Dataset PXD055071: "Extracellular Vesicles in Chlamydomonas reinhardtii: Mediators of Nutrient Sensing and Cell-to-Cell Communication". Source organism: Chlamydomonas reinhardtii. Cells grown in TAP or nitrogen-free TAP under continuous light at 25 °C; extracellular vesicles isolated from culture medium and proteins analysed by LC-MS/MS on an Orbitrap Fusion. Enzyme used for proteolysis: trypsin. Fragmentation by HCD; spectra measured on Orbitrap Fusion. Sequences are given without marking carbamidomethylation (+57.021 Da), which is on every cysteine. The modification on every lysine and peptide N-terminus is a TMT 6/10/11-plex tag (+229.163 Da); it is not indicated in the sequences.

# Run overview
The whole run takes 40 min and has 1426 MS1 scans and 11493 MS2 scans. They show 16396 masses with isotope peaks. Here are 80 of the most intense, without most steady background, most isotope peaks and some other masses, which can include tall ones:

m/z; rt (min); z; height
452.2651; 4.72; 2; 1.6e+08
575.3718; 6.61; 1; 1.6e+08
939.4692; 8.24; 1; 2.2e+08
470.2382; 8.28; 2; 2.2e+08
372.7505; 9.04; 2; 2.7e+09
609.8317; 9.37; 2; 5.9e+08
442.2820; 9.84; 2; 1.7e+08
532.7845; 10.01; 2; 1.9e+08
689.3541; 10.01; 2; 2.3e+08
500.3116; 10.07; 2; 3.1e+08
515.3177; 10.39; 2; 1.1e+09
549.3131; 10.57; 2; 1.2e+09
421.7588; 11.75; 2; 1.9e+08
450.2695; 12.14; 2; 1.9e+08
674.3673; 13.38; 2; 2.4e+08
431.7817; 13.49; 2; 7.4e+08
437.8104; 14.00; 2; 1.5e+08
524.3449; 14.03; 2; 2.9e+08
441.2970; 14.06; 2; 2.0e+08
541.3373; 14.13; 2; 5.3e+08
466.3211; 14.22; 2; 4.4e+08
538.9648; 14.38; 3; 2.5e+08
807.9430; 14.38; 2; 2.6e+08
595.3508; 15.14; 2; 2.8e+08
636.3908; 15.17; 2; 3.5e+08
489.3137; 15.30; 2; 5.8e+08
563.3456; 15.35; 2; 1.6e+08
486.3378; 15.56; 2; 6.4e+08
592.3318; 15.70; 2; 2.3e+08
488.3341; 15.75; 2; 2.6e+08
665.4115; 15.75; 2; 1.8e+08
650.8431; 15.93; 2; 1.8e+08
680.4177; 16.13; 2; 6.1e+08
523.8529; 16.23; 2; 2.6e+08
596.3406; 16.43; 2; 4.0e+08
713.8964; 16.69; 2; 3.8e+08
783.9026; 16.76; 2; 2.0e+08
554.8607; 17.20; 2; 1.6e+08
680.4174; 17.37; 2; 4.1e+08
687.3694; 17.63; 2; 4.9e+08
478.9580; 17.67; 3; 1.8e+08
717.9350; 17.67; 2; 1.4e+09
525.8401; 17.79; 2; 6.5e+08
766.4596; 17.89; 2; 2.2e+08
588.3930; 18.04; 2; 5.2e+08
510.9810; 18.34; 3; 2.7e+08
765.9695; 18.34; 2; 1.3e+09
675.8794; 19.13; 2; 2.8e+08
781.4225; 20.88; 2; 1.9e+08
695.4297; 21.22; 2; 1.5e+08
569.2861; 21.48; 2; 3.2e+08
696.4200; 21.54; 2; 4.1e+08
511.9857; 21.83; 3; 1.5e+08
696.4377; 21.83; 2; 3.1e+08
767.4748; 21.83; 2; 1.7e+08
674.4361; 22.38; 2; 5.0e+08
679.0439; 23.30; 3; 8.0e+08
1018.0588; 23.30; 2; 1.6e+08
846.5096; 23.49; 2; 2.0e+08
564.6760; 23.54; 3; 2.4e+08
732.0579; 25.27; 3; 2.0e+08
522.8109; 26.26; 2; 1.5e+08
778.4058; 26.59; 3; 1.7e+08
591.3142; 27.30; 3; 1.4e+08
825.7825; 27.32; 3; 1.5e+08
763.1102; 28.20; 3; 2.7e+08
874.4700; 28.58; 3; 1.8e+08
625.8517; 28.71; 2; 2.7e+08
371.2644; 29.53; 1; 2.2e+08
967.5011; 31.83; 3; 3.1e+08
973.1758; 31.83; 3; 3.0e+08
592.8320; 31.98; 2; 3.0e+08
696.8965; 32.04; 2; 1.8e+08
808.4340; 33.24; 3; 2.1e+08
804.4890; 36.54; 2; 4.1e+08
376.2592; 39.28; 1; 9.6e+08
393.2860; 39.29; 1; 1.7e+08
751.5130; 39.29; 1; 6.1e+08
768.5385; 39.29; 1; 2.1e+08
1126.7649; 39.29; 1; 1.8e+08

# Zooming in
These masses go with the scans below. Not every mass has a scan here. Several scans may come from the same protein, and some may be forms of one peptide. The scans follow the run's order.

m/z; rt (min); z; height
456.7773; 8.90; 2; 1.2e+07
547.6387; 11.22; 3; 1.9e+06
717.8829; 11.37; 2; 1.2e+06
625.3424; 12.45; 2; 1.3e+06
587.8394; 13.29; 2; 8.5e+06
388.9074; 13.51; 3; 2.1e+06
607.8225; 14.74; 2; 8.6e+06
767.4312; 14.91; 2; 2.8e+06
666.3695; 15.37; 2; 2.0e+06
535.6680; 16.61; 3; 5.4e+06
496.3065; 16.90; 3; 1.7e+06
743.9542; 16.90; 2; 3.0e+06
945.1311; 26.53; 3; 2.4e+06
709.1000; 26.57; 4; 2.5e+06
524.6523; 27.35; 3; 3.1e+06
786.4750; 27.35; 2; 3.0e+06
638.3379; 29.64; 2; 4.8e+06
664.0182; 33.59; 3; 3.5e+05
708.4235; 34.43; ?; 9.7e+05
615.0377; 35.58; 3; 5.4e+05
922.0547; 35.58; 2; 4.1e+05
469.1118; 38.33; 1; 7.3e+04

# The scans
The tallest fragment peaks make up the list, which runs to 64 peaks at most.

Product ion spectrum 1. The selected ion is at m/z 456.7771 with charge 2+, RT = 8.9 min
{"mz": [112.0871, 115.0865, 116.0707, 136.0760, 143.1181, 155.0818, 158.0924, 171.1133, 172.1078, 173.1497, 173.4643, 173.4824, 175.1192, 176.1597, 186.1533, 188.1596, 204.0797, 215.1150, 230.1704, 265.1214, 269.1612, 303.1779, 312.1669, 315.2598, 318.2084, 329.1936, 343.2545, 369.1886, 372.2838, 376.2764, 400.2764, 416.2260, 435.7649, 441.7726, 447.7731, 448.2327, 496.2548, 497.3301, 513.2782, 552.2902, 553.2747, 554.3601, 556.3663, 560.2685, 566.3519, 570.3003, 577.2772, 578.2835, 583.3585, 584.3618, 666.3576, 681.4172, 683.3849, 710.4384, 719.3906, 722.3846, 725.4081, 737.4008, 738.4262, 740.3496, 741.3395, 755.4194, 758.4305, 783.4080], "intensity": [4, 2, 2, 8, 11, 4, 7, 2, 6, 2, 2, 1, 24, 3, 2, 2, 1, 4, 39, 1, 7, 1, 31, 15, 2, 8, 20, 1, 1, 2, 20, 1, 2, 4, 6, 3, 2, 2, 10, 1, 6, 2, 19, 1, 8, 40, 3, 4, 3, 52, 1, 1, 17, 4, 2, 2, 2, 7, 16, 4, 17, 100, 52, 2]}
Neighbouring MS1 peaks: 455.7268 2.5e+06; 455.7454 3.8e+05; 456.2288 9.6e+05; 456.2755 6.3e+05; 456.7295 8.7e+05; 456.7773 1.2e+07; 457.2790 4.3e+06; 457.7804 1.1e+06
Interpretation: LGPSPGR
Confidence in the match: 99%
Assigned peaks: 584.36 -> b4, 570.30 -> y6, 230.17 -> intact tag, 312.17 -> y3-NH3, 175.12 -> y1, 343.25 -> b1, 400.28 -> b2, 556.37 -> a4, 315.26 -> a1, 513.28 -> y5, 329.19 -> y3, 566.35 -> b4-H2O, 158.09 -> y1-NH3, 553.27 -> y6-NH3, 447.77 -> prec-H2O²⁺, 112.09 -> imm(R-NH3), 155.08 -> int(GP), 215.12 -> y2-NH3, 497.33 -> b3, 496.25 -> y5-NH3, 681.42 -> b5, 416.23 -> y4, 552.29 -> y6-H2O, 372.28 -> a2

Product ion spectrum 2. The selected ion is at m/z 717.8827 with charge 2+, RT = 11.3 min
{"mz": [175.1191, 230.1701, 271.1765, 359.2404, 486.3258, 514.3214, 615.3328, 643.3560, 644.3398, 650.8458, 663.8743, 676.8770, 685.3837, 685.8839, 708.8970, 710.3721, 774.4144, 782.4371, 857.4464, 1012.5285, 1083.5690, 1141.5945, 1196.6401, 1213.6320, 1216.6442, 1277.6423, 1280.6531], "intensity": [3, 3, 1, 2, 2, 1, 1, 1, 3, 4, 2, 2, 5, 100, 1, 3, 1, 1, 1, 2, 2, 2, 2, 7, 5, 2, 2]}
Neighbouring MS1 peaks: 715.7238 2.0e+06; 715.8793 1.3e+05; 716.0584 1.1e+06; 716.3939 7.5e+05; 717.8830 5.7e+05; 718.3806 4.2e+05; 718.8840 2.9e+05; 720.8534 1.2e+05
Interpretation: GGGLM[+15.9949]GQTEAIR
Confidence in the match: 90%
Assigned peaks: 685.88 -> prec-CH4SO²⁺, 175.12 -> y1, 230.17 -> intact tag, 1083.57 -> b10-CH4SO, 1012.53 -> b9-CH4SO, 486.33 -> a4, 359.24 -> y3, 1196.64 -> b11-CH4SO, 774.41 -> y7, 514.32 -> b4, 271.18 -> y2-NH3, 857.45 -> y8-CH4SO, 643.36 -> b5-H2O, 782.44 -> b7-CH4SO

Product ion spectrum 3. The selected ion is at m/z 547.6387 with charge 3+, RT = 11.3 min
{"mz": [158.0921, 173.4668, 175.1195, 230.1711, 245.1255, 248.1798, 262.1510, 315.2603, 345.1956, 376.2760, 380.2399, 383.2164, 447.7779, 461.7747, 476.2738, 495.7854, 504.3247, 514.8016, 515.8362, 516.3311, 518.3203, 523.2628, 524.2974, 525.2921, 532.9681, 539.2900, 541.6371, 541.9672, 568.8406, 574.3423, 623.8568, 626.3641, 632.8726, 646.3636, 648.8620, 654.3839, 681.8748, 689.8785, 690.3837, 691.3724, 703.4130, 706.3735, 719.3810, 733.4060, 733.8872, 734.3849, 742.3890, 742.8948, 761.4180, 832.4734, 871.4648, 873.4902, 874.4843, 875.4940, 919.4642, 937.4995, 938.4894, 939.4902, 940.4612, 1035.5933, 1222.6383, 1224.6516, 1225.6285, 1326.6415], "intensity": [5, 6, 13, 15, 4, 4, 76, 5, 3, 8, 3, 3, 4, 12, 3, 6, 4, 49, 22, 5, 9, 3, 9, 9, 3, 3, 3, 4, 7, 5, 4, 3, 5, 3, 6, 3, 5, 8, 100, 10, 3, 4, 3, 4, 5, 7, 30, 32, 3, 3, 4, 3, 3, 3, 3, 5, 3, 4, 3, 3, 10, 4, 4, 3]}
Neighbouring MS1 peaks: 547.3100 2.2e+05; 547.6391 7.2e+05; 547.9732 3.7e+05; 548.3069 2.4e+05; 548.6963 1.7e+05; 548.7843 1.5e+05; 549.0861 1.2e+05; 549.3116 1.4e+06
Interpretation: DKGYLTQDSR
Confidence in the match: 99%
Assigned peaks: 690.38 -> b8²⁺, 262.15 -> y2, 230.17 -> intact tag, 175.12 -> y1, 461.77 -> b4²⁺, 518.32 -> b5²⁺, 568.84 -> b6²⁺, 734.38 -> b9²⁺ M+1, 648.86 -> y9²⁺, 681.87 -> b8-NH3²⁺, 632.87 -> b7²⁺, 733.89 -> b9²⁺, 158.09 -> y1-NH3, 541.97 -> prec-NH3³⁺, 245.13 -> y2-NH3, 623.86 -> b7-H2O²⁺, 541.64 -> prec-H2O³⁺, 345.20 -> b1, 380.24 -> b3²⁺, 719.38 -> y6

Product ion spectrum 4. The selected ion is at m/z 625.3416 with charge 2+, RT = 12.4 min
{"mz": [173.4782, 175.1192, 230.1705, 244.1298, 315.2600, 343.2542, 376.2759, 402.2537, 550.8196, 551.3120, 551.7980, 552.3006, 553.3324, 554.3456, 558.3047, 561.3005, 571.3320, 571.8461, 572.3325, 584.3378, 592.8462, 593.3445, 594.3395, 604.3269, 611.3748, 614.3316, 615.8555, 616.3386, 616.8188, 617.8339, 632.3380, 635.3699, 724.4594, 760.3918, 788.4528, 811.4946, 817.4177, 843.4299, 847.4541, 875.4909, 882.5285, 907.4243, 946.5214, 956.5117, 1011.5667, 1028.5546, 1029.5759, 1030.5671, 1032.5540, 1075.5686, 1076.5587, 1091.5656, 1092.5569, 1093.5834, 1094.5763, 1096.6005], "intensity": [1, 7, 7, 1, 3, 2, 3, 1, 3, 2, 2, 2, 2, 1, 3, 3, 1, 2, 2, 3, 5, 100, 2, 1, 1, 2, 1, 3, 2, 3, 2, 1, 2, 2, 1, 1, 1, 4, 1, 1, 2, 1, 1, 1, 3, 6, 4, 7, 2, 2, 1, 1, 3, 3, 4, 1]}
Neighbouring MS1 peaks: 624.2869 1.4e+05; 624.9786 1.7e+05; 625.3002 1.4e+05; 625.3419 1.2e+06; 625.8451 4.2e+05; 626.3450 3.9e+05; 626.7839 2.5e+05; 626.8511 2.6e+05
Interpretation: LM[+15.9949]QGLSAER
Confidence in the match: 90%
Assigned peaks: 593.34 -> prec-CH4SO²⁺, 230.17 -> intact tag, 175.12 -> y1, 843.43 -> y8-CH4SO, 1011.57 -> b8-CH4SO, 616.34 -> prec-H2O²⁺, 315.26 -> a1, 343.25 -> b1, 882.53 -> b7-CH4SO, 616.82 -> prec-NH3²⁺, 760.39 -> y7, 1075.57 -> b8, 632.34 -> y6, 614.33 -> y6-H2O, 724.46 -> b5-CH4SO, 907.42 -> y8, 554.35 -> b3-CH4SO, 875.49 -> b6, 946.52 -> b7, 611.37 -> b4-CH4SO, 788.45 -> b5

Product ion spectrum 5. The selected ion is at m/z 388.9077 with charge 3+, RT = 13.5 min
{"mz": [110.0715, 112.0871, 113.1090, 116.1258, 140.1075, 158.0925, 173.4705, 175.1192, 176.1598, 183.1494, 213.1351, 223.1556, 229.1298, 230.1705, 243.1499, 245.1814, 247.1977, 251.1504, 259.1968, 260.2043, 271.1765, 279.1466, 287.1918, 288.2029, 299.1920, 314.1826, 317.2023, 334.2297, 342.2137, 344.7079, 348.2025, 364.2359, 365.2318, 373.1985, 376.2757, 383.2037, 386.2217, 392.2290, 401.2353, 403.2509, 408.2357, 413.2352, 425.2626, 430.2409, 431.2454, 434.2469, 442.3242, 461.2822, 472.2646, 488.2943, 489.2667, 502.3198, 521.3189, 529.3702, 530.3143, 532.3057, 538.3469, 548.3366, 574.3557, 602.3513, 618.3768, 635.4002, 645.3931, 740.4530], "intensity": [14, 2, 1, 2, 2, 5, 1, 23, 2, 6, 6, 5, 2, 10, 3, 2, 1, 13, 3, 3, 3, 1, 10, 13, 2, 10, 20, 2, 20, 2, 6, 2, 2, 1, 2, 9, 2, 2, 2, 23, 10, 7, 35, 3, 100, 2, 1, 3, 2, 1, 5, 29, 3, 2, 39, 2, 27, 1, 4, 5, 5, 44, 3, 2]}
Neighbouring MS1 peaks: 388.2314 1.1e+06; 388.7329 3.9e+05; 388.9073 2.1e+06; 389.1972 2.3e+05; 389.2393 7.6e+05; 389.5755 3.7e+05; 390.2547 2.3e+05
Interpretation: SNVPLHLR
Confidence in the match: 99%
Assigned peaks: 431.25 -> b2, 635.40 -> y5, 530.31 -> b3, 425.26 -> y3, 502.32 -> a3, 538.35 -> y4, 175.12 -> y1, 403.25 -> a2, 317.20 -> b1, 110.07 -> imm(H), 288.20 -> y2, 251.15 -> int(LH), 230.17 -> intact tag, 408.24 -> y3-NH3, 413.24 -> b2-H2O, 213.14 -> y3²⁺, 348.20 -> int(PLH), 223.16 -> int(LH-CO), 618.38 -> y5-NH3, 158.09 -> y1-NH3, 521.32 -> y4-NH3, 271.18 -> y2-NH3, 740.45 -> b5, 364.24 -> int(LHL), 112.09 -> imm(R-NH3)

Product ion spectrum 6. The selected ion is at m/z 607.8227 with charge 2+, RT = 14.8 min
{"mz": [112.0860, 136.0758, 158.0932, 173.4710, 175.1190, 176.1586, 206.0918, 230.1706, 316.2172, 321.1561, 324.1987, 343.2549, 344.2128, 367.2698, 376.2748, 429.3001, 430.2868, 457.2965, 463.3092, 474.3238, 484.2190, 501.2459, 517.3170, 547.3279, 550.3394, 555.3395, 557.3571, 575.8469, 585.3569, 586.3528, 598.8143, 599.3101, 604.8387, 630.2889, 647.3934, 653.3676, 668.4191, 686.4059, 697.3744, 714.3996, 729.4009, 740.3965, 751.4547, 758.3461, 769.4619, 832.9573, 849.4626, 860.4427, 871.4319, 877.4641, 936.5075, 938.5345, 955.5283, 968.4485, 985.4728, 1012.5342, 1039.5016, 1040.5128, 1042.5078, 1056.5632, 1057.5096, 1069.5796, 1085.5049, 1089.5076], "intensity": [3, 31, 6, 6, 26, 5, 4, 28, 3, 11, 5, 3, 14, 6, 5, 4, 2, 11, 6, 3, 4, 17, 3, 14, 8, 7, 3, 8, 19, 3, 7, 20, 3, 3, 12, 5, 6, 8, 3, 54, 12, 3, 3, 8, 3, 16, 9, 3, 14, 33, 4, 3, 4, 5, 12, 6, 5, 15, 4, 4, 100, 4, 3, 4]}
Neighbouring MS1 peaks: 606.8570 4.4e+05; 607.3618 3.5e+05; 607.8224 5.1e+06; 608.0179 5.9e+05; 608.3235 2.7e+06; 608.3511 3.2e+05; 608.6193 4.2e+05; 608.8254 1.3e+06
Interpretation: NLQEYYR
Confidence in the match: 99%
Assigned peaks: 714.40 -> b4, 877.46 -> b5, 136.08 -> imm(Y), 230.17 -> intact tag, 175.12 -> y1, 599.31 -> prec-NH3²⁺, 585.36 -> b3, 501.25 -> y3, 871.43 -> y6, 344.21 -> b1, 457.30 -> b2, 321.16 -> y2-NH3, 849.46 -> a5, 686.41 -> a4, 758.35 -> y5, 598.81 -> prec-H2O²⁺, 158.09 -> y1-NH3, 484.22 -> y3-NH3, 429.30 -> a2, 630.29 -> y4, 697.37 -> b4-NH3, 316.22 -> a1, 860.44 -> b5-NH3, 557.36 -> a3, 112.09 -> imm(R-NH3)

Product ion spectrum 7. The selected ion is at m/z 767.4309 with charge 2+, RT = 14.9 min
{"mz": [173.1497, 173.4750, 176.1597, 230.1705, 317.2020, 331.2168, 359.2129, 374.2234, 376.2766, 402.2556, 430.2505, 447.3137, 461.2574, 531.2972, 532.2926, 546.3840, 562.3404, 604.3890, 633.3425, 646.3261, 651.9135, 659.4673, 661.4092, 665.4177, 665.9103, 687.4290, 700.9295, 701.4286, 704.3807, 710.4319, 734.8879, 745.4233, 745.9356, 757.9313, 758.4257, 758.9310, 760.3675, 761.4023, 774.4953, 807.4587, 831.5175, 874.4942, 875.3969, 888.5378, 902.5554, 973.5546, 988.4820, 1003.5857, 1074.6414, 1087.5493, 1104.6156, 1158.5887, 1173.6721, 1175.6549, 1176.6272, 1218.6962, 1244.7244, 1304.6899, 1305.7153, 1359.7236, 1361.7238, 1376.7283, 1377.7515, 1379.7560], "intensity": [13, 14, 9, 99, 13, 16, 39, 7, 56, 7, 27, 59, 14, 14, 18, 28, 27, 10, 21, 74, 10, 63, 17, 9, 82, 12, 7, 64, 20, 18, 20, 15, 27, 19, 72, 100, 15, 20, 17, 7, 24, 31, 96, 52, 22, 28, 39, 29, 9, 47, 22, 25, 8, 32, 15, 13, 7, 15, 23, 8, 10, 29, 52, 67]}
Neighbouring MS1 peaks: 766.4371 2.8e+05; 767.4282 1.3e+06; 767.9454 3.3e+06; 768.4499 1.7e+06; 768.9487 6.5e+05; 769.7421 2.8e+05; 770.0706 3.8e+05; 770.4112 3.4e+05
Interpretation: EATDNDLVAK
Confidence in the match: 99%
Assigned peaks: 758.93 -> prec-H2O²⁺ M+1, 230.17 -> intact tag, 875.40 -> b6, 646.33 -> b4, 758.43 -> prec-H2O²⁺, 659.47 -> y4, 447.31 -> y2, 376.28 -> y1, 888.54 -> y6, 1087.55 -> b8, 359.21 -> b1, 988.48 -> b7, 1175.65 -> y9, 546.38 -> y3, 430.25 -> b2, 1158.59 -> b9, 1104.62 -> y8, 774.50 -> y5, 331.22 -> a1, 760.37 -> b5, 531.30 -> b3, 402.26 -> a2

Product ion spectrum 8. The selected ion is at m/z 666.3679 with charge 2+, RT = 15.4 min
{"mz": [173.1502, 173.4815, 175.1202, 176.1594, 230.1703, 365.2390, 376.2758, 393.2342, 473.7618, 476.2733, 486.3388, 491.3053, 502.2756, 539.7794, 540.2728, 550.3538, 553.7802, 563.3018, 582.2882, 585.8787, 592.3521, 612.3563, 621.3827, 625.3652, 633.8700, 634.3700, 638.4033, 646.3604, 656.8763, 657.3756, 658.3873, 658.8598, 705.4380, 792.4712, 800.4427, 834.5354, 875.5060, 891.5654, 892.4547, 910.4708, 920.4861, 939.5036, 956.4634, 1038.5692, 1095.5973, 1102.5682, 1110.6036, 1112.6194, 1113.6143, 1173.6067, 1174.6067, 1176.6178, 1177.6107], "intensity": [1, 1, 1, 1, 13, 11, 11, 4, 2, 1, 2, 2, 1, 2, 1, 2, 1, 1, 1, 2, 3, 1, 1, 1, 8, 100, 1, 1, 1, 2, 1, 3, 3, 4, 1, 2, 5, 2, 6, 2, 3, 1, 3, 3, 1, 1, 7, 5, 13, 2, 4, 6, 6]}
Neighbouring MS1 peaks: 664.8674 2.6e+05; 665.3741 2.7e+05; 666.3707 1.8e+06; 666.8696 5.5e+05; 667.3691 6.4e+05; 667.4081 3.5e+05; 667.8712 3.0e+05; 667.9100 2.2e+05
Interpretation: YM[+15.9949]SLTDK
Confidence in the match: 99%
Assigned peaks: 634.37 -> prec-CH4SO²⁺, 230.17 -> intact tag, 365.24 -> a1, 376.28 -> y1, 875.51 -> y6-CH4SO, 393.23 -> b1, 792.47 -> y5, 592.35 -> y3, 956.46 -> b6, 705.44 -> y4, 491.31 -> y2, 540.27 -> b2, 939.50 -> y6, 563.30 -> b3-CH4SO, 476.27 -> b2-CH4SO

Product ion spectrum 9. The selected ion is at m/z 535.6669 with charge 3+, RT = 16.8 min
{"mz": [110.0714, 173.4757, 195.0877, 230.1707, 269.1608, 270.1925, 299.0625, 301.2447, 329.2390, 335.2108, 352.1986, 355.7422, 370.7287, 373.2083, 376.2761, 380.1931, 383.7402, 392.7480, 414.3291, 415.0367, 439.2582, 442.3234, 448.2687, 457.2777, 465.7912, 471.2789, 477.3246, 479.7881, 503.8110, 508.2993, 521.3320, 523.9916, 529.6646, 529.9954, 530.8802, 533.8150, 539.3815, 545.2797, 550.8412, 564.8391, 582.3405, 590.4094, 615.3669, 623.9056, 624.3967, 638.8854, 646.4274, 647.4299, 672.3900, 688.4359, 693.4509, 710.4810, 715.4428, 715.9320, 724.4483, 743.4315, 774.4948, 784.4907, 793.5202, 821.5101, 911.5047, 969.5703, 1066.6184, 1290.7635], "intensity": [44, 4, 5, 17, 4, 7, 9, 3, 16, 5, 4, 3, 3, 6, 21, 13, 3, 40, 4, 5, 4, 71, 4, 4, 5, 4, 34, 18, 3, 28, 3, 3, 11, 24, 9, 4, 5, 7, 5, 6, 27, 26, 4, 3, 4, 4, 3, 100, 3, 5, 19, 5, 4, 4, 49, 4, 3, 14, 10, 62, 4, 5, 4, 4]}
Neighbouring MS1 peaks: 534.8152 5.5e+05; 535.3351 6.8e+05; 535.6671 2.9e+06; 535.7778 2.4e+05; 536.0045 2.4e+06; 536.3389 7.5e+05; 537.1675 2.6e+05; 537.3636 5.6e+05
Interpretation: VIPPGQHGLTK
Confidence in the match: 99%
Assigned peaks: 647.43 -> y4, 442.32 -> b2, 821.51 -> b6, 110.07 -> imm(H), 392.75 -> y5²⁺, 477.32 -> y2, 508.30 -> b8²⁺, 582.34 -> y9²⁺, 590.41 -> y3, 530.00 -> prec-NH3³⁺, 376.28 -> y1, 693.45 -> b5, 479.79 -> b7²⁺, 230.17 -> intact tag, 329.24 -> b1, 784.49 -> y5, 380.19 -> int(PPGQ), 529.66 -> prec-H2O³⁺, 793.52 -> a6, 564.84 -> b9²⁺, 195.09 -> int(HG), 969.57 -> y7, 539.38 -> b3, 615.37 -> b10²⁺, 1066.62 -> y8, 533.82 -> y8²⁺, 471.28 -> b7-NH3²⁺, 448.27 -> y6-NH3²⁺, 414.33 -> a2, 638.89 -> y10²⁺, 301.24 -> a1, 383.74 -> y5-H2O²⁺

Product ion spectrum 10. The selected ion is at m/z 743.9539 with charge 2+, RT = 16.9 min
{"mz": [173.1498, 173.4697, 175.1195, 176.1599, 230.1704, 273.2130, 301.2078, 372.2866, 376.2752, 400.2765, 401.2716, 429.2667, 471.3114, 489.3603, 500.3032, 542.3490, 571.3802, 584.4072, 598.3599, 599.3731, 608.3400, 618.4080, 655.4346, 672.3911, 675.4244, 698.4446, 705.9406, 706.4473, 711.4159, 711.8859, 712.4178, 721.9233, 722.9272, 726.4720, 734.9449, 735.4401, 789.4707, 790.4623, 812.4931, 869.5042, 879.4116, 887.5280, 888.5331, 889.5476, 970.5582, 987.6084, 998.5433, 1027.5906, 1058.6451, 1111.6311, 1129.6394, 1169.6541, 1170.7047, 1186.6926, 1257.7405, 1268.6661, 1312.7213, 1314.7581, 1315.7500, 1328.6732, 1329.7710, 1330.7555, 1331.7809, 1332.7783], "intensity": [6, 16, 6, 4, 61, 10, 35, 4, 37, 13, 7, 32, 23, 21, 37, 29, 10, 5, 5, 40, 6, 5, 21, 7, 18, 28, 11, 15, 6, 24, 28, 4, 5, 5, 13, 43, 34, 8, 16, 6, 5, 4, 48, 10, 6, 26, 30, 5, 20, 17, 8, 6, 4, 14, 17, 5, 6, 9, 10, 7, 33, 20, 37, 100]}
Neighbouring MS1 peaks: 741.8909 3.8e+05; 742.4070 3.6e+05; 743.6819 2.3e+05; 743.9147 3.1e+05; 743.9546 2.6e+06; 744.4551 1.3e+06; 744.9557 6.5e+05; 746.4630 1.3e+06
Interpretation: AQAVVNGEIK
Confidence in the match: 99%
Assigned peaks: 230.17 -> intact tag, 888.53 -> y6, 735.44 -> prec-NH3²⁺, 599.37 -> b4, 500.30 -> b3, 376.28 -> y1, 301.21 -> b1, 789.47 -> y5, 429.27 -> b2, 998.54 -> b8, 698.44 -> b5, 987.61 -> y7, 489.36 -> y2, 1058.65 -> y8, 675.42 -> y4, 1111.63 -> b9, 812.49 -> b6, 1186.69 -> y9, 734.94 -> prec-H2O²⁺, 273.21 -> a1, 571.38 -> a4, 401.27 -> a2, 869.50 -> b7, 1169.65 -> y9-NH3, 970.56 -> a8, 618.41 -> y3

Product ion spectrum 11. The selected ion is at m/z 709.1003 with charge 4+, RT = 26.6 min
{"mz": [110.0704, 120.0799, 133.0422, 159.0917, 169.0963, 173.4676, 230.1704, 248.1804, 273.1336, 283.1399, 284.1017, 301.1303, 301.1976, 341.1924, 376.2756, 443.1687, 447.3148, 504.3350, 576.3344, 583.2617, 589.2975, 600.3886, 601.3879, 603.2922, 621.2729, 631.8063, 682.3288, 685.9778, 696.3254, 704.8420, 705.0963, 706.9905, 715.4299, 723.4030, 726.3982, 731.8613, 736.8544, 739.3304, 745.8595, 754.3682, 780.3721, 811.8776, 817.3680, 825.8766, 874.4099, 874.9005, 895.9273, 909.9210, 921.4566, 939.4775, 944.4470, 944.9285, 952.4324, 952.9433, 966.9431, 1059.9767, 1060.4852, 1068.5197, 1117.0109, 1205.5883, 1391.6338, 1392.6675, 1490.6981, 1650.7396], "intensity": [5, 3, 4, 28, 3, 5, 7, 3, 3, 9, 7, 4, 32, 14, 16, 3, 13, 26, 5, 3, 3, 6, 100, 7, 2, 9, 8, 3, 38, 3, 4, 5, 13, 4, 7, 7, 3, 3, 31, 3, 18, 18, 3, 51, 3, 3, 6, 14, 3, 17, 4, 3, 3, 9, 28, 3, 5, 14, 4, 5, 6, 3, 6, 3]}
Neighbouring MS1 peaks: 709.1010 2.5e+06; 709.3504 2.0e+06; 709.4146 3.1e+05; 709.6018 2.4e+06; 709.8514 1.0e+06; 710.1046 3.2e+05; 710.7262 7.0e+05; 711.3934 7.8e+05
Interpretation: AFQFTDEHGEVCPANWNPGAK
Confidence in the match: 99%
Assigned peaks: 601.39 -> y4, 825.88 -> b12²⁺, 696.33 -> b10²⁺, 301.20 -> y4²⁺, 745.86 -> b11²⁺, 159.09 -> imm(W), 966.94 -> b15²⁺, 504.34 -> y3, 939.48 -> b6, 376.28 -> y1, 909.92 -> b14²⁺, 1068.52 -> b7, 715.43 -> y5, 447.31 -> y2, 283.14 -> int(PAN), 631.81 -> b9²⁺, 603.29 -> b8²⁺, 230.17 -> intact tag, 1490.70 -> b11, 1391.63 -> b10, 1205.59 -> b8, 576.33 -> b3, 110.07 -> imm(H), 1060.49 -> b16²⁺ M+1, 301.13 -> int(NW), 723.40 -> b4, 1117.01 -> b17²⁺, 133.04 -> imm(C(cam)), 705.10 -> prec-NH3⁴⁺ M+1, 273.13 -> int(NW-CO), 704.84 -> prec-NH3⁴⁺, 583.26 -> int(PANWN), 443.17 -> int(CPAN), 120.08 -> imm(F), 169.10 -> int(PA), 1650.74 -> b12, 1059.98 -> b16²⁺, 589.30 -> y14³⁺, 817.37 -> b12-NH3²⁺, 736.85 -> b11-H2O²⁺, 921.46 -> b6-H2O, 874.41 -> b13²⁺

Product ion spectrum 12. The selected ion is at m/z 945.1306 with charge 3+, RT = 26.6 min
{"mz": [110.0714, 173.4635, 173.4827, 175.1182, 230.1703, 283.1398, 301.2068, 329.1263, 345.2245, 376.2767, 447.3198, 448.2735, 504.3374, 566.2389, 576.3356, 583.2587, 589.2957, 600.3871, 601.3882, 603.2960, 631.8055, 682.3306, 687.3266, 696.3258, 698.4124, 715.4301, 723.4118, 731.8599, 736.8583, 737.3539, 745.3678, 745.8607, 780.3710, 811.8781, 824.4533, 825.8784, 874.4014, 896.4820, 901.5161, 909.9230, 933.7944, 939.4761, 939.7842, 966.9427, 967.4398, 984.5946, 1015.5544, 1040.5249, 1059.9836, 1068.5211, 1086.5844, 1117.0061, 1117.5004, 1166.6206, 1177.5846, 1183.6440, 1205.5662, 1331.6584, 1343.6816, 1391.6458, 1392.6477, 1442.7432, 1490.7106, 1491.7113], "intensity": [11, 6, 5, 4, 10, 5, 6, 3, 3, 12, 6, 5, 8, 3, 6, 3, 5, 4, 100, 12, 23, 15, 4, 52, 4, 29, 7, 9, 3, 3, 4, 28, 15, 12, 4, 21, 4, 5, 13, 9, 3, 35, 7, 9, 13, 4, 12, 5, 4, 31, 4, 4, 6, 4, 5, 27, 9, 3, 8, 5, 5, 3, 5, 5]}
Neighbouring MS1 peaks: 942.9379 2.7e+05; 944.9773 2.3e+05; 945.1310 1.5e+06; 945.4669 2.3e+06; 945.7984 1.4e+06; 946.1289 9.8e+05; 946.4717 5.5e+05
The same neutral mass as scan 11, at another charge and at about the same time. Shared peaks include scan 11's b14²⁺, b15²⁺, b16²⁺, b17²⁺, y1, y3, y4 and y5.
Interpretation: AFQFTDEHGEVCPANWNPGAK
Confidence in the match: 99%
Assigned peaks: 601.39 -> y4, 696.33 -> b10²⁺, 939.48 -> b6, 1068.52 -> b7, 715.43 -> y5, 745.86 -> b11²⁺, 1183.64 -> y9, 631.81 -> b9²⁺, 825.88 -> b12²⁺, 967.44 -> b15²⁺ M+1, 901.52 -> y6, 376.28 -> y1, 603.30 -> b8²⁺, 1015.55 -> y7, 110.07 -> imm(H), 230.17 -> intact tag, 966.94 -> b15²⁺, 909.92 -> b14²⁺, 504.34 -> y3, 1343.68 -> y10, 723.41 -> b4, 1117.50 -> b17²⁺ M+1, 576.34 -> b3, 301.21 -> b1, 1491.71 -> b11 M+1, 283.14 -> int(PAN), 1392.65 -> b10 M+1, 1490.71 -> b11, 1040.52 -> a7, 1391.65 -> b10, 448.27 -> b2, 1086.58 -> y8, 698.41 -> y5-NH3, 1059.98 -> b16²⁺, 1166.62 -> y9-NH3, 687.33 -> b10-H2O²⁺, 874.40 -> b13²⁺, 824.45 -> b5, 1117.01 -> b17²⁺, 737.35 -> b11-NH3²⁺, 736.86 -> b11-H2O²⁺, 1442.74 -> y11, 329.13 -> int(CPA)

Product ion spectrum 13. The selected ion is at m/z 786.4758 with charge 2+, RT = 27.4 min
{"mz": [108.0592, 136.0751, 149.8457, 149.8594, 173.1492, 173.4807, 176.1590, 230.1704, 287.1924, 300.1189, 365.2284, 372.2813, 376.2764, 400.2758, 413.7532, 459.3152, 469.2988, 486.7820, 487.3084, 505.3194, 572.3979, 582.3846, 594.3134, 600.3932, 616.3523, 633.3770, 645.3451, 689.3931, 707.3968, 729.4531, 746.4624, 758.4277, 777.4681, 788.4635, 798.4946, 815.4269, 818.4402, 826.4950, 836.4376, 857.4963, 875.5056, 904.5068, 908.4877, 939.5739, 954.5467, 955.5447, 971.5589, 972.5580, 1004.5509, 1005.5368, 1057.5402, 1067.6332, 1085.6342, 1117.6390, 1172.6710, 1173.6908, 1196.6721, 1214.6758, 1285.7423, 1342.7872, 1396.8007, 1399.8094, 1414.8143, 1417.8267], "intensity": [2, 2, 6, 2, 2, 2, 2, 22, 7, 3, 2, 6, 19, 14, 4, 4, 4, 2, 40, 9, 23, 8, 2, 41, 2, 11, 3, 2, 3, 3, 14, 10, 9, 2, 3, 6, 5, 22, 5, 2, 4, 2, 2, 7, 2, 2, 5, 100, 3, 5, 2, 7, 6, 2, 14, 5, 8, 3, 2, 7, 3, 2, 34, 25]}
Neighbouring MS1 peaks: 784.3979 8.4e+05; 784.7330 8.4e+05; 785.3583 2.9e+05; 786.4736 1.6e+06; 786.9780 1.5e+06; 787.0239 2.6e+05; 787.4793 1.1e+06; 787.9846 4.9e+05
Interpretation: GLSIPELQEK
Confidence in the match: 99%
Assigned peaks: 972.56 -> y6, 600.39 -> b4, 487.31 -> b3, 572.40 -> a4, 230.17 -> intact tag, 826.50 -> b6, 376.28 -> y1, 1172.67 -> y8, 746.46 -> y4, 400.28 -> b2, 633.38 -> y3, 777.47 -> prec-H2O²⁺, 505.32 -> y2, 582.38 -> b4-H2O, 1196.67 -> b9, 939.57 -> b7, 287.19 -> b1, 1067.63 -> b8, 372.28 -> a2, 1085.63 -> y7, 469.30 -> b3-H2O, 459.32 -> a3, 875.51 -> y5, 798.49 -> a6, 955.54 -> y6-H2O M+1, 616.35 -> y3-NH3, 954.55 -> y6-H2O, 486.78 -> y6²⁺, 857.50 -> y5-H2O

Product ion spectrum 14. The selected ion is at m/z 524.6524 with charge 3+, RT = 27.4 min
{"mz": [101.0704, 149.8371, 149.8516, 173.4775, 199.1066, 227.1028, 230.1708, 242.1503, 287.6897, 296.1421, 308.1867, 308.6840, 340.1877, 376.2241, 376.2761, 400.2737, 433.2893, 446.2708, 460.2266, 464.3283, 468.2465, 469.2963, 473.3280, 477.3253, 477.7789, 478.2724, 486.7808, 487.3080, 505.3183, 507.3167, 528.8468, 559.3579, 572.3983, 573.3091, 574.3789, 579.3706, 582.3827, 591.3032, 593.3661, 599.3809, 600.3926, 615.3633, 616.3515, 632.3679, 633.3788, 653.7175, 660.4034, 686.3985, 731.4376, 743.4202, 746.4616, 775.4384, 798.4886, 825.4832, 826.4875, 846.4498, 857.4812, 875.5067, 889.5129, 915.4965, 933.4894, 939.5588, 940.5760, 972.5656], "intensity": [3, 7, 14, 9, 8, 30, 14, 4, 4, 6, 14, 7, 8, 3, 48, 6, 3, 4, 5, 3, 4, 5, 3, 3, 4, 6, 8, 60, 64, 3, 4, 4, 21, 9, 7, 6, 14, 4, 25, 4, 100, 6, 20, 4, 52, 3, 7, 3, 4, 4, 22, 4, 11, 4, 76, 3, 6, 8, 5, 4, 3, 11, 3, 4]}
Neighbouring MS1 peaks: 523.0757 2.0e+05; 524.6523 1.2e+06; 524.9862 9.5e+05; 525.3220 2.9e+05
The same neutral mass as scan 13, in a different charge state and at about the same time. Shared peaks include scan 13's b6, y1, y2, y3, y4, y5, y6 and y6²⁺.
Interpretation: GLSIPELQEK
Confidence in the match: 99%
Assigned peaks: 600.39 -> b4, 826.49 -> b6, 505.32 -> y2, 487.31 -> b3, 633.38 -> y3, 376.28 -> y1, 227.10 -> int(PE), 746.46 -> y4, 572.40 -> a4, 616.35 -> y3-NH3, 230.17 -> intact tag, 582.38 -> b4-H2O, 308.19 -> y3-H2O²⁺, 798.49 -> a6, 340.19 -> int(IPE), 199.11 -> int(PE-CO), 875.51 -> y5, 486.78 -> y6²⁺, 400.27 -> b2, 478.27 -> y6-NH3²⁺, 615.36 -> y3-H2O, 469.30 -> b3-H2O, 242.15 -> int(LQ), 972.57 -> y6, 477.78 -> y6-H2O²⁺, 468.25 -> int(PELQ), 101.07 -> imm(Q)

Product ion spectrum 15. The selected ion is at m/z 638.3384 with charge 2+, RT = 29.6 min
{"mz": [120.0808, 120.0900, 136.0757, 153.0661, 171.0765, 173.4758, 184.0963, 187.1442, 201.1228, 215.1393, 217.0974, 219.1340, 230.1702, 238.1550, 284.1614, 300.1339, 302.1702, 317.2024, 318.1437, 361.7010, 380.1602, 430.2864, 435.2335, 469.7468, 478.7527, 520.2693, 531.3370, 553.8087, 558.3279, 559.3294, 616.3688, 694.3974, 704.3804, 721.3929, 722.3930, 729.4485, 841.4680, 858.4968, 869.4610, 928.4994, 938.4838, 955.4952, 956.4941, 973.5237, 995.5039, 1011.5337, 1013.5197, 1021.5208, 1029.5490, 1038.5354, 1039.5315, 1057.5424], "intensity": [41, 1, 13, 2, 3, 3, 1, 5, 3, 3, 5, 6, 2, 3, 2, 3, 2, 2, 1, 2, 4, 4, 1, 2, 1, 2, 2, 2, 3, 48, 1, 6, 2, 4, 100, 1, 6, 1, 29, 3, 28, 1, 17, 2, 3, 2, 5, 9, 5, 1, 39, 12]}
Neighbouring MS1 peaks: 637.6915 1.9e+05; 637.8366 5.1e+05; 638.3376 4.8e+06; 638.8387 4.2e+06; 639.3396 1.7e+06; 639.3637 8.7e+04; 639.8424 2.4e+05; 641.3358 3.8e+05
Interpretation: SLEYFSTLS
Confidence in the match: 99%
Assigned peaks: 722.39 -> b4, 559.33 -> b3, 120.08 -> imm(F), 1039.53 -> b7-H2O, 869.46 -> b5, 938.48 -> b6-H2O, 956.49 -> b6, 136.08 -> imm(Y), 1057.54 -> b7, 841.47 -> a5, 219.13 -> y2, 694.40 -> a4, 1029.55 -> a7, 187.14 -> int(TL-CO), 430.29 -> b2, 215.14 -> int(TL), 928.50 -> a6, 201.12 -> y2-H2O, 531.34 -> a3, 704.38 -> b4-H2O, 317.20 -> b1, 230.17 -> intact tag, 302.17 -> y3-H2O

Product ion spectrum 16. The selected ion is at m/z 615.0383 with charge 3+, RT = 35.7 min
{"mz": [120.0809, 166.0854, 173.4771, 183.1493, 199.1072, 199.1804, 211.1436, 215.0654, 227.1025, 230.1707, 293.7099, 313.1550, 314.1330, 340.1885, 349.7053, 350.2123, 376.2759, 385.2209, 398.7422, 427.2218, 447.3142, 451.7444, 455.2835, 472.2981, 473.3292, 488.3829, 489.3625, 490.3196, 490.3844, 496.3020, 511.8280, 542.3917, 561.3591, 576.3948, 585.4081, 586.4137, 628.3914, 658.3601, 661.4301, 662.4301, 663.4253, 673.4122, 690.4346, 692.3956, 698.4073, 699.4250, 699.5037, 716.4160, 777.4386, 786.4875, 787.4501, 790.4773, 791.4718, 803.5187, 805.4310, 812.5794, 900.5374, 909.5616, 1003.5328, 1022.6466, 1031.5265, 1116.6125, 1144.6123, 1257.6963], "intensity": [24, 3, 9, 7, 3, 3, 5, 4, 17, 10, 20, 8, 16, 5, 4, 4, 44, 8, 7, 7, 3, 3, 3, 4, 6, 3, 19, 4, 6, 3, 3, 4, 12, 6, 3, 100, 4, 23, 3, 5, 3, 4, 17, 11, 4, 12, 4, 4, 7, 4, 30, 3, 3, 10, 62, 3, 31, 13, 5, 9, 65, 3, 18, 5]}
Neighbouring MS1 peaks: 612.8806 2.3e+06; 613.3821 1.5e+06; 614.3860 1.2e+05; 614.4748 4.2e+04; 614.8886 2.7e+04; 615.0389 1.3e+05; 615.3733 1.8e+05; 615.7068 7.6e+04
Interpretation: IEGEFPELLPIK
Confidence in the match: 99%
Assigned peaks: 586.41 -> y3, 1031.53 -> b7, 805.43 -> b5, 376.28 -> y1, 120.08 -> imm(F), 658.36 -> b4, 293.71 -> y3²⁺, 489.36 -> y2, 1144.61 -> b8, 227.10 -> int(PE), 230.17 -> intact tag, 183.15 -> int(LP-CO), 777.44 -> a5, 340.19 -> int(PEL), 1257.70 -> b9, 211.14 -> int(LP), 1003.53 -> a7, 699.50 -> y4, 472.30 -> b2, 199.11 -> int(PE-CO), 1116.61 -> a8, 812.58 -> y5

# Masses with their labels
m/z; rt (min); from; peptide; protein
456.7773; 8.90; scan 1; LGPSPGR; Citrate synthase (A8JHC9)
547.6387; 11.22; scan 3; DKGYLTQDSR; rps9
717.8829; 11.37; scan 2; GGGLM[+15.9949]GQTEAIR; rps9
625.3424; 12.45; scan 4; LM[+15.9949]QGLSAER; PhoD-like phosphatase domain-containing protein (A0A2K3E7N7)
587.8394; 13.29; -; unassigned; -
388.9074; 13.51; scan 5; SNVPLHLR; Citrate synthase (A8JHC9)
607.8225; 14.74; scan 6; NLQEYYR; rps4
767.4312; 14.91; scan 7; EATDNDLVAK; PhoD-like phosphatase domain-containing protein (A0A2K3E7N7)
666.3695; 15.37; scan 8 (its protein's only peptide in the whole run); YM[+15.9949]SLTDK; Histidine kinase/HSP90-like ATPase domain-containing protein (A8J1U1) (rests on one peptide)
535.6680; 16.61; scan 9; VIPPGQHGLTK; rps4
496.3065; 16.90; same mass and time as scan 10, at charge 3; AQAVVNGEIK; Peroxiredoxin (A8I2V3)
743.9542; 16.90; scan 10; AQAVVNGEIK; Peroxiredoxin (A8I2V3)
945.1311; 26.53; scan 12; AFQFTDEHGEVCPANWNPGAK; Peroxiredoxin (A8I2V3)
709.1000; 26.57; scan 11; AFQFTDEHGEVCPANWNPGAK; Peroxiredoxin (A8I2V3)
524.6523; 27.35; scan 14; GLSIPELQEK; Citrate synthase (A8JHC9)
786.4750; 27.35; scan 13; GLSIPELQEK; Citrate synthase (A8JHC9)
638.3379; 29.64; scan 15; SLEYFSTLS; Peroxiredoxin (A8I2V3)
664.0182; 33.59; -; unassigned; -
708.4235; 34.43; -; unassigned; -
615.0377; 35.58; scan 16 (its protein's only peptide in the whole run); IEGEFPELLPIK; EZY22 (rests on one peptide)
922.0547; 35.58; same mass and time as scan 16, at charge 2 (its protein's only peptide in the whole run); IEGEFPELLPIK; EZY22 (rests on one peptide)
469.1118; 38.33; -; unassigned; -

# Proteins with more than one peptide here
- Scans 1, 5, 13 and 14: 3 peptides of Citrate synthase (CHLRE_12g514750v5, A8JHC9). These scans cover residues 99-108, 149-156 and 322-328 of its 469 residues.
- Scans 2 and 3: 2 peptides of Small ribosomal subunit protein uS9c (rps9, O20029). These scans cover residues 100-111 and 161-170 of its 191 residues.
- Scans 4 and 7: 2 peptides of PhoD-like phosphatase domain-containing protein (CHLRE_01g045150v5, A0A2K3E7N7). These scans cover residues 400-409 and 452-460 of its 634 residues.
- Scans 6 and 9: 2 peptides of Small ribosomal subunit protein uS4c (rps4, P48270). These scans cover residues 41-51 and 172-178 of its 257 residues.
- Scans 10, 11, 12 and 15: 3 peptides of Peroxiredoxin (CHLRE_02g114600v5, A8I2V3). These scans cover residues 14-23, 161-181 and 190-198 of its 198 residues.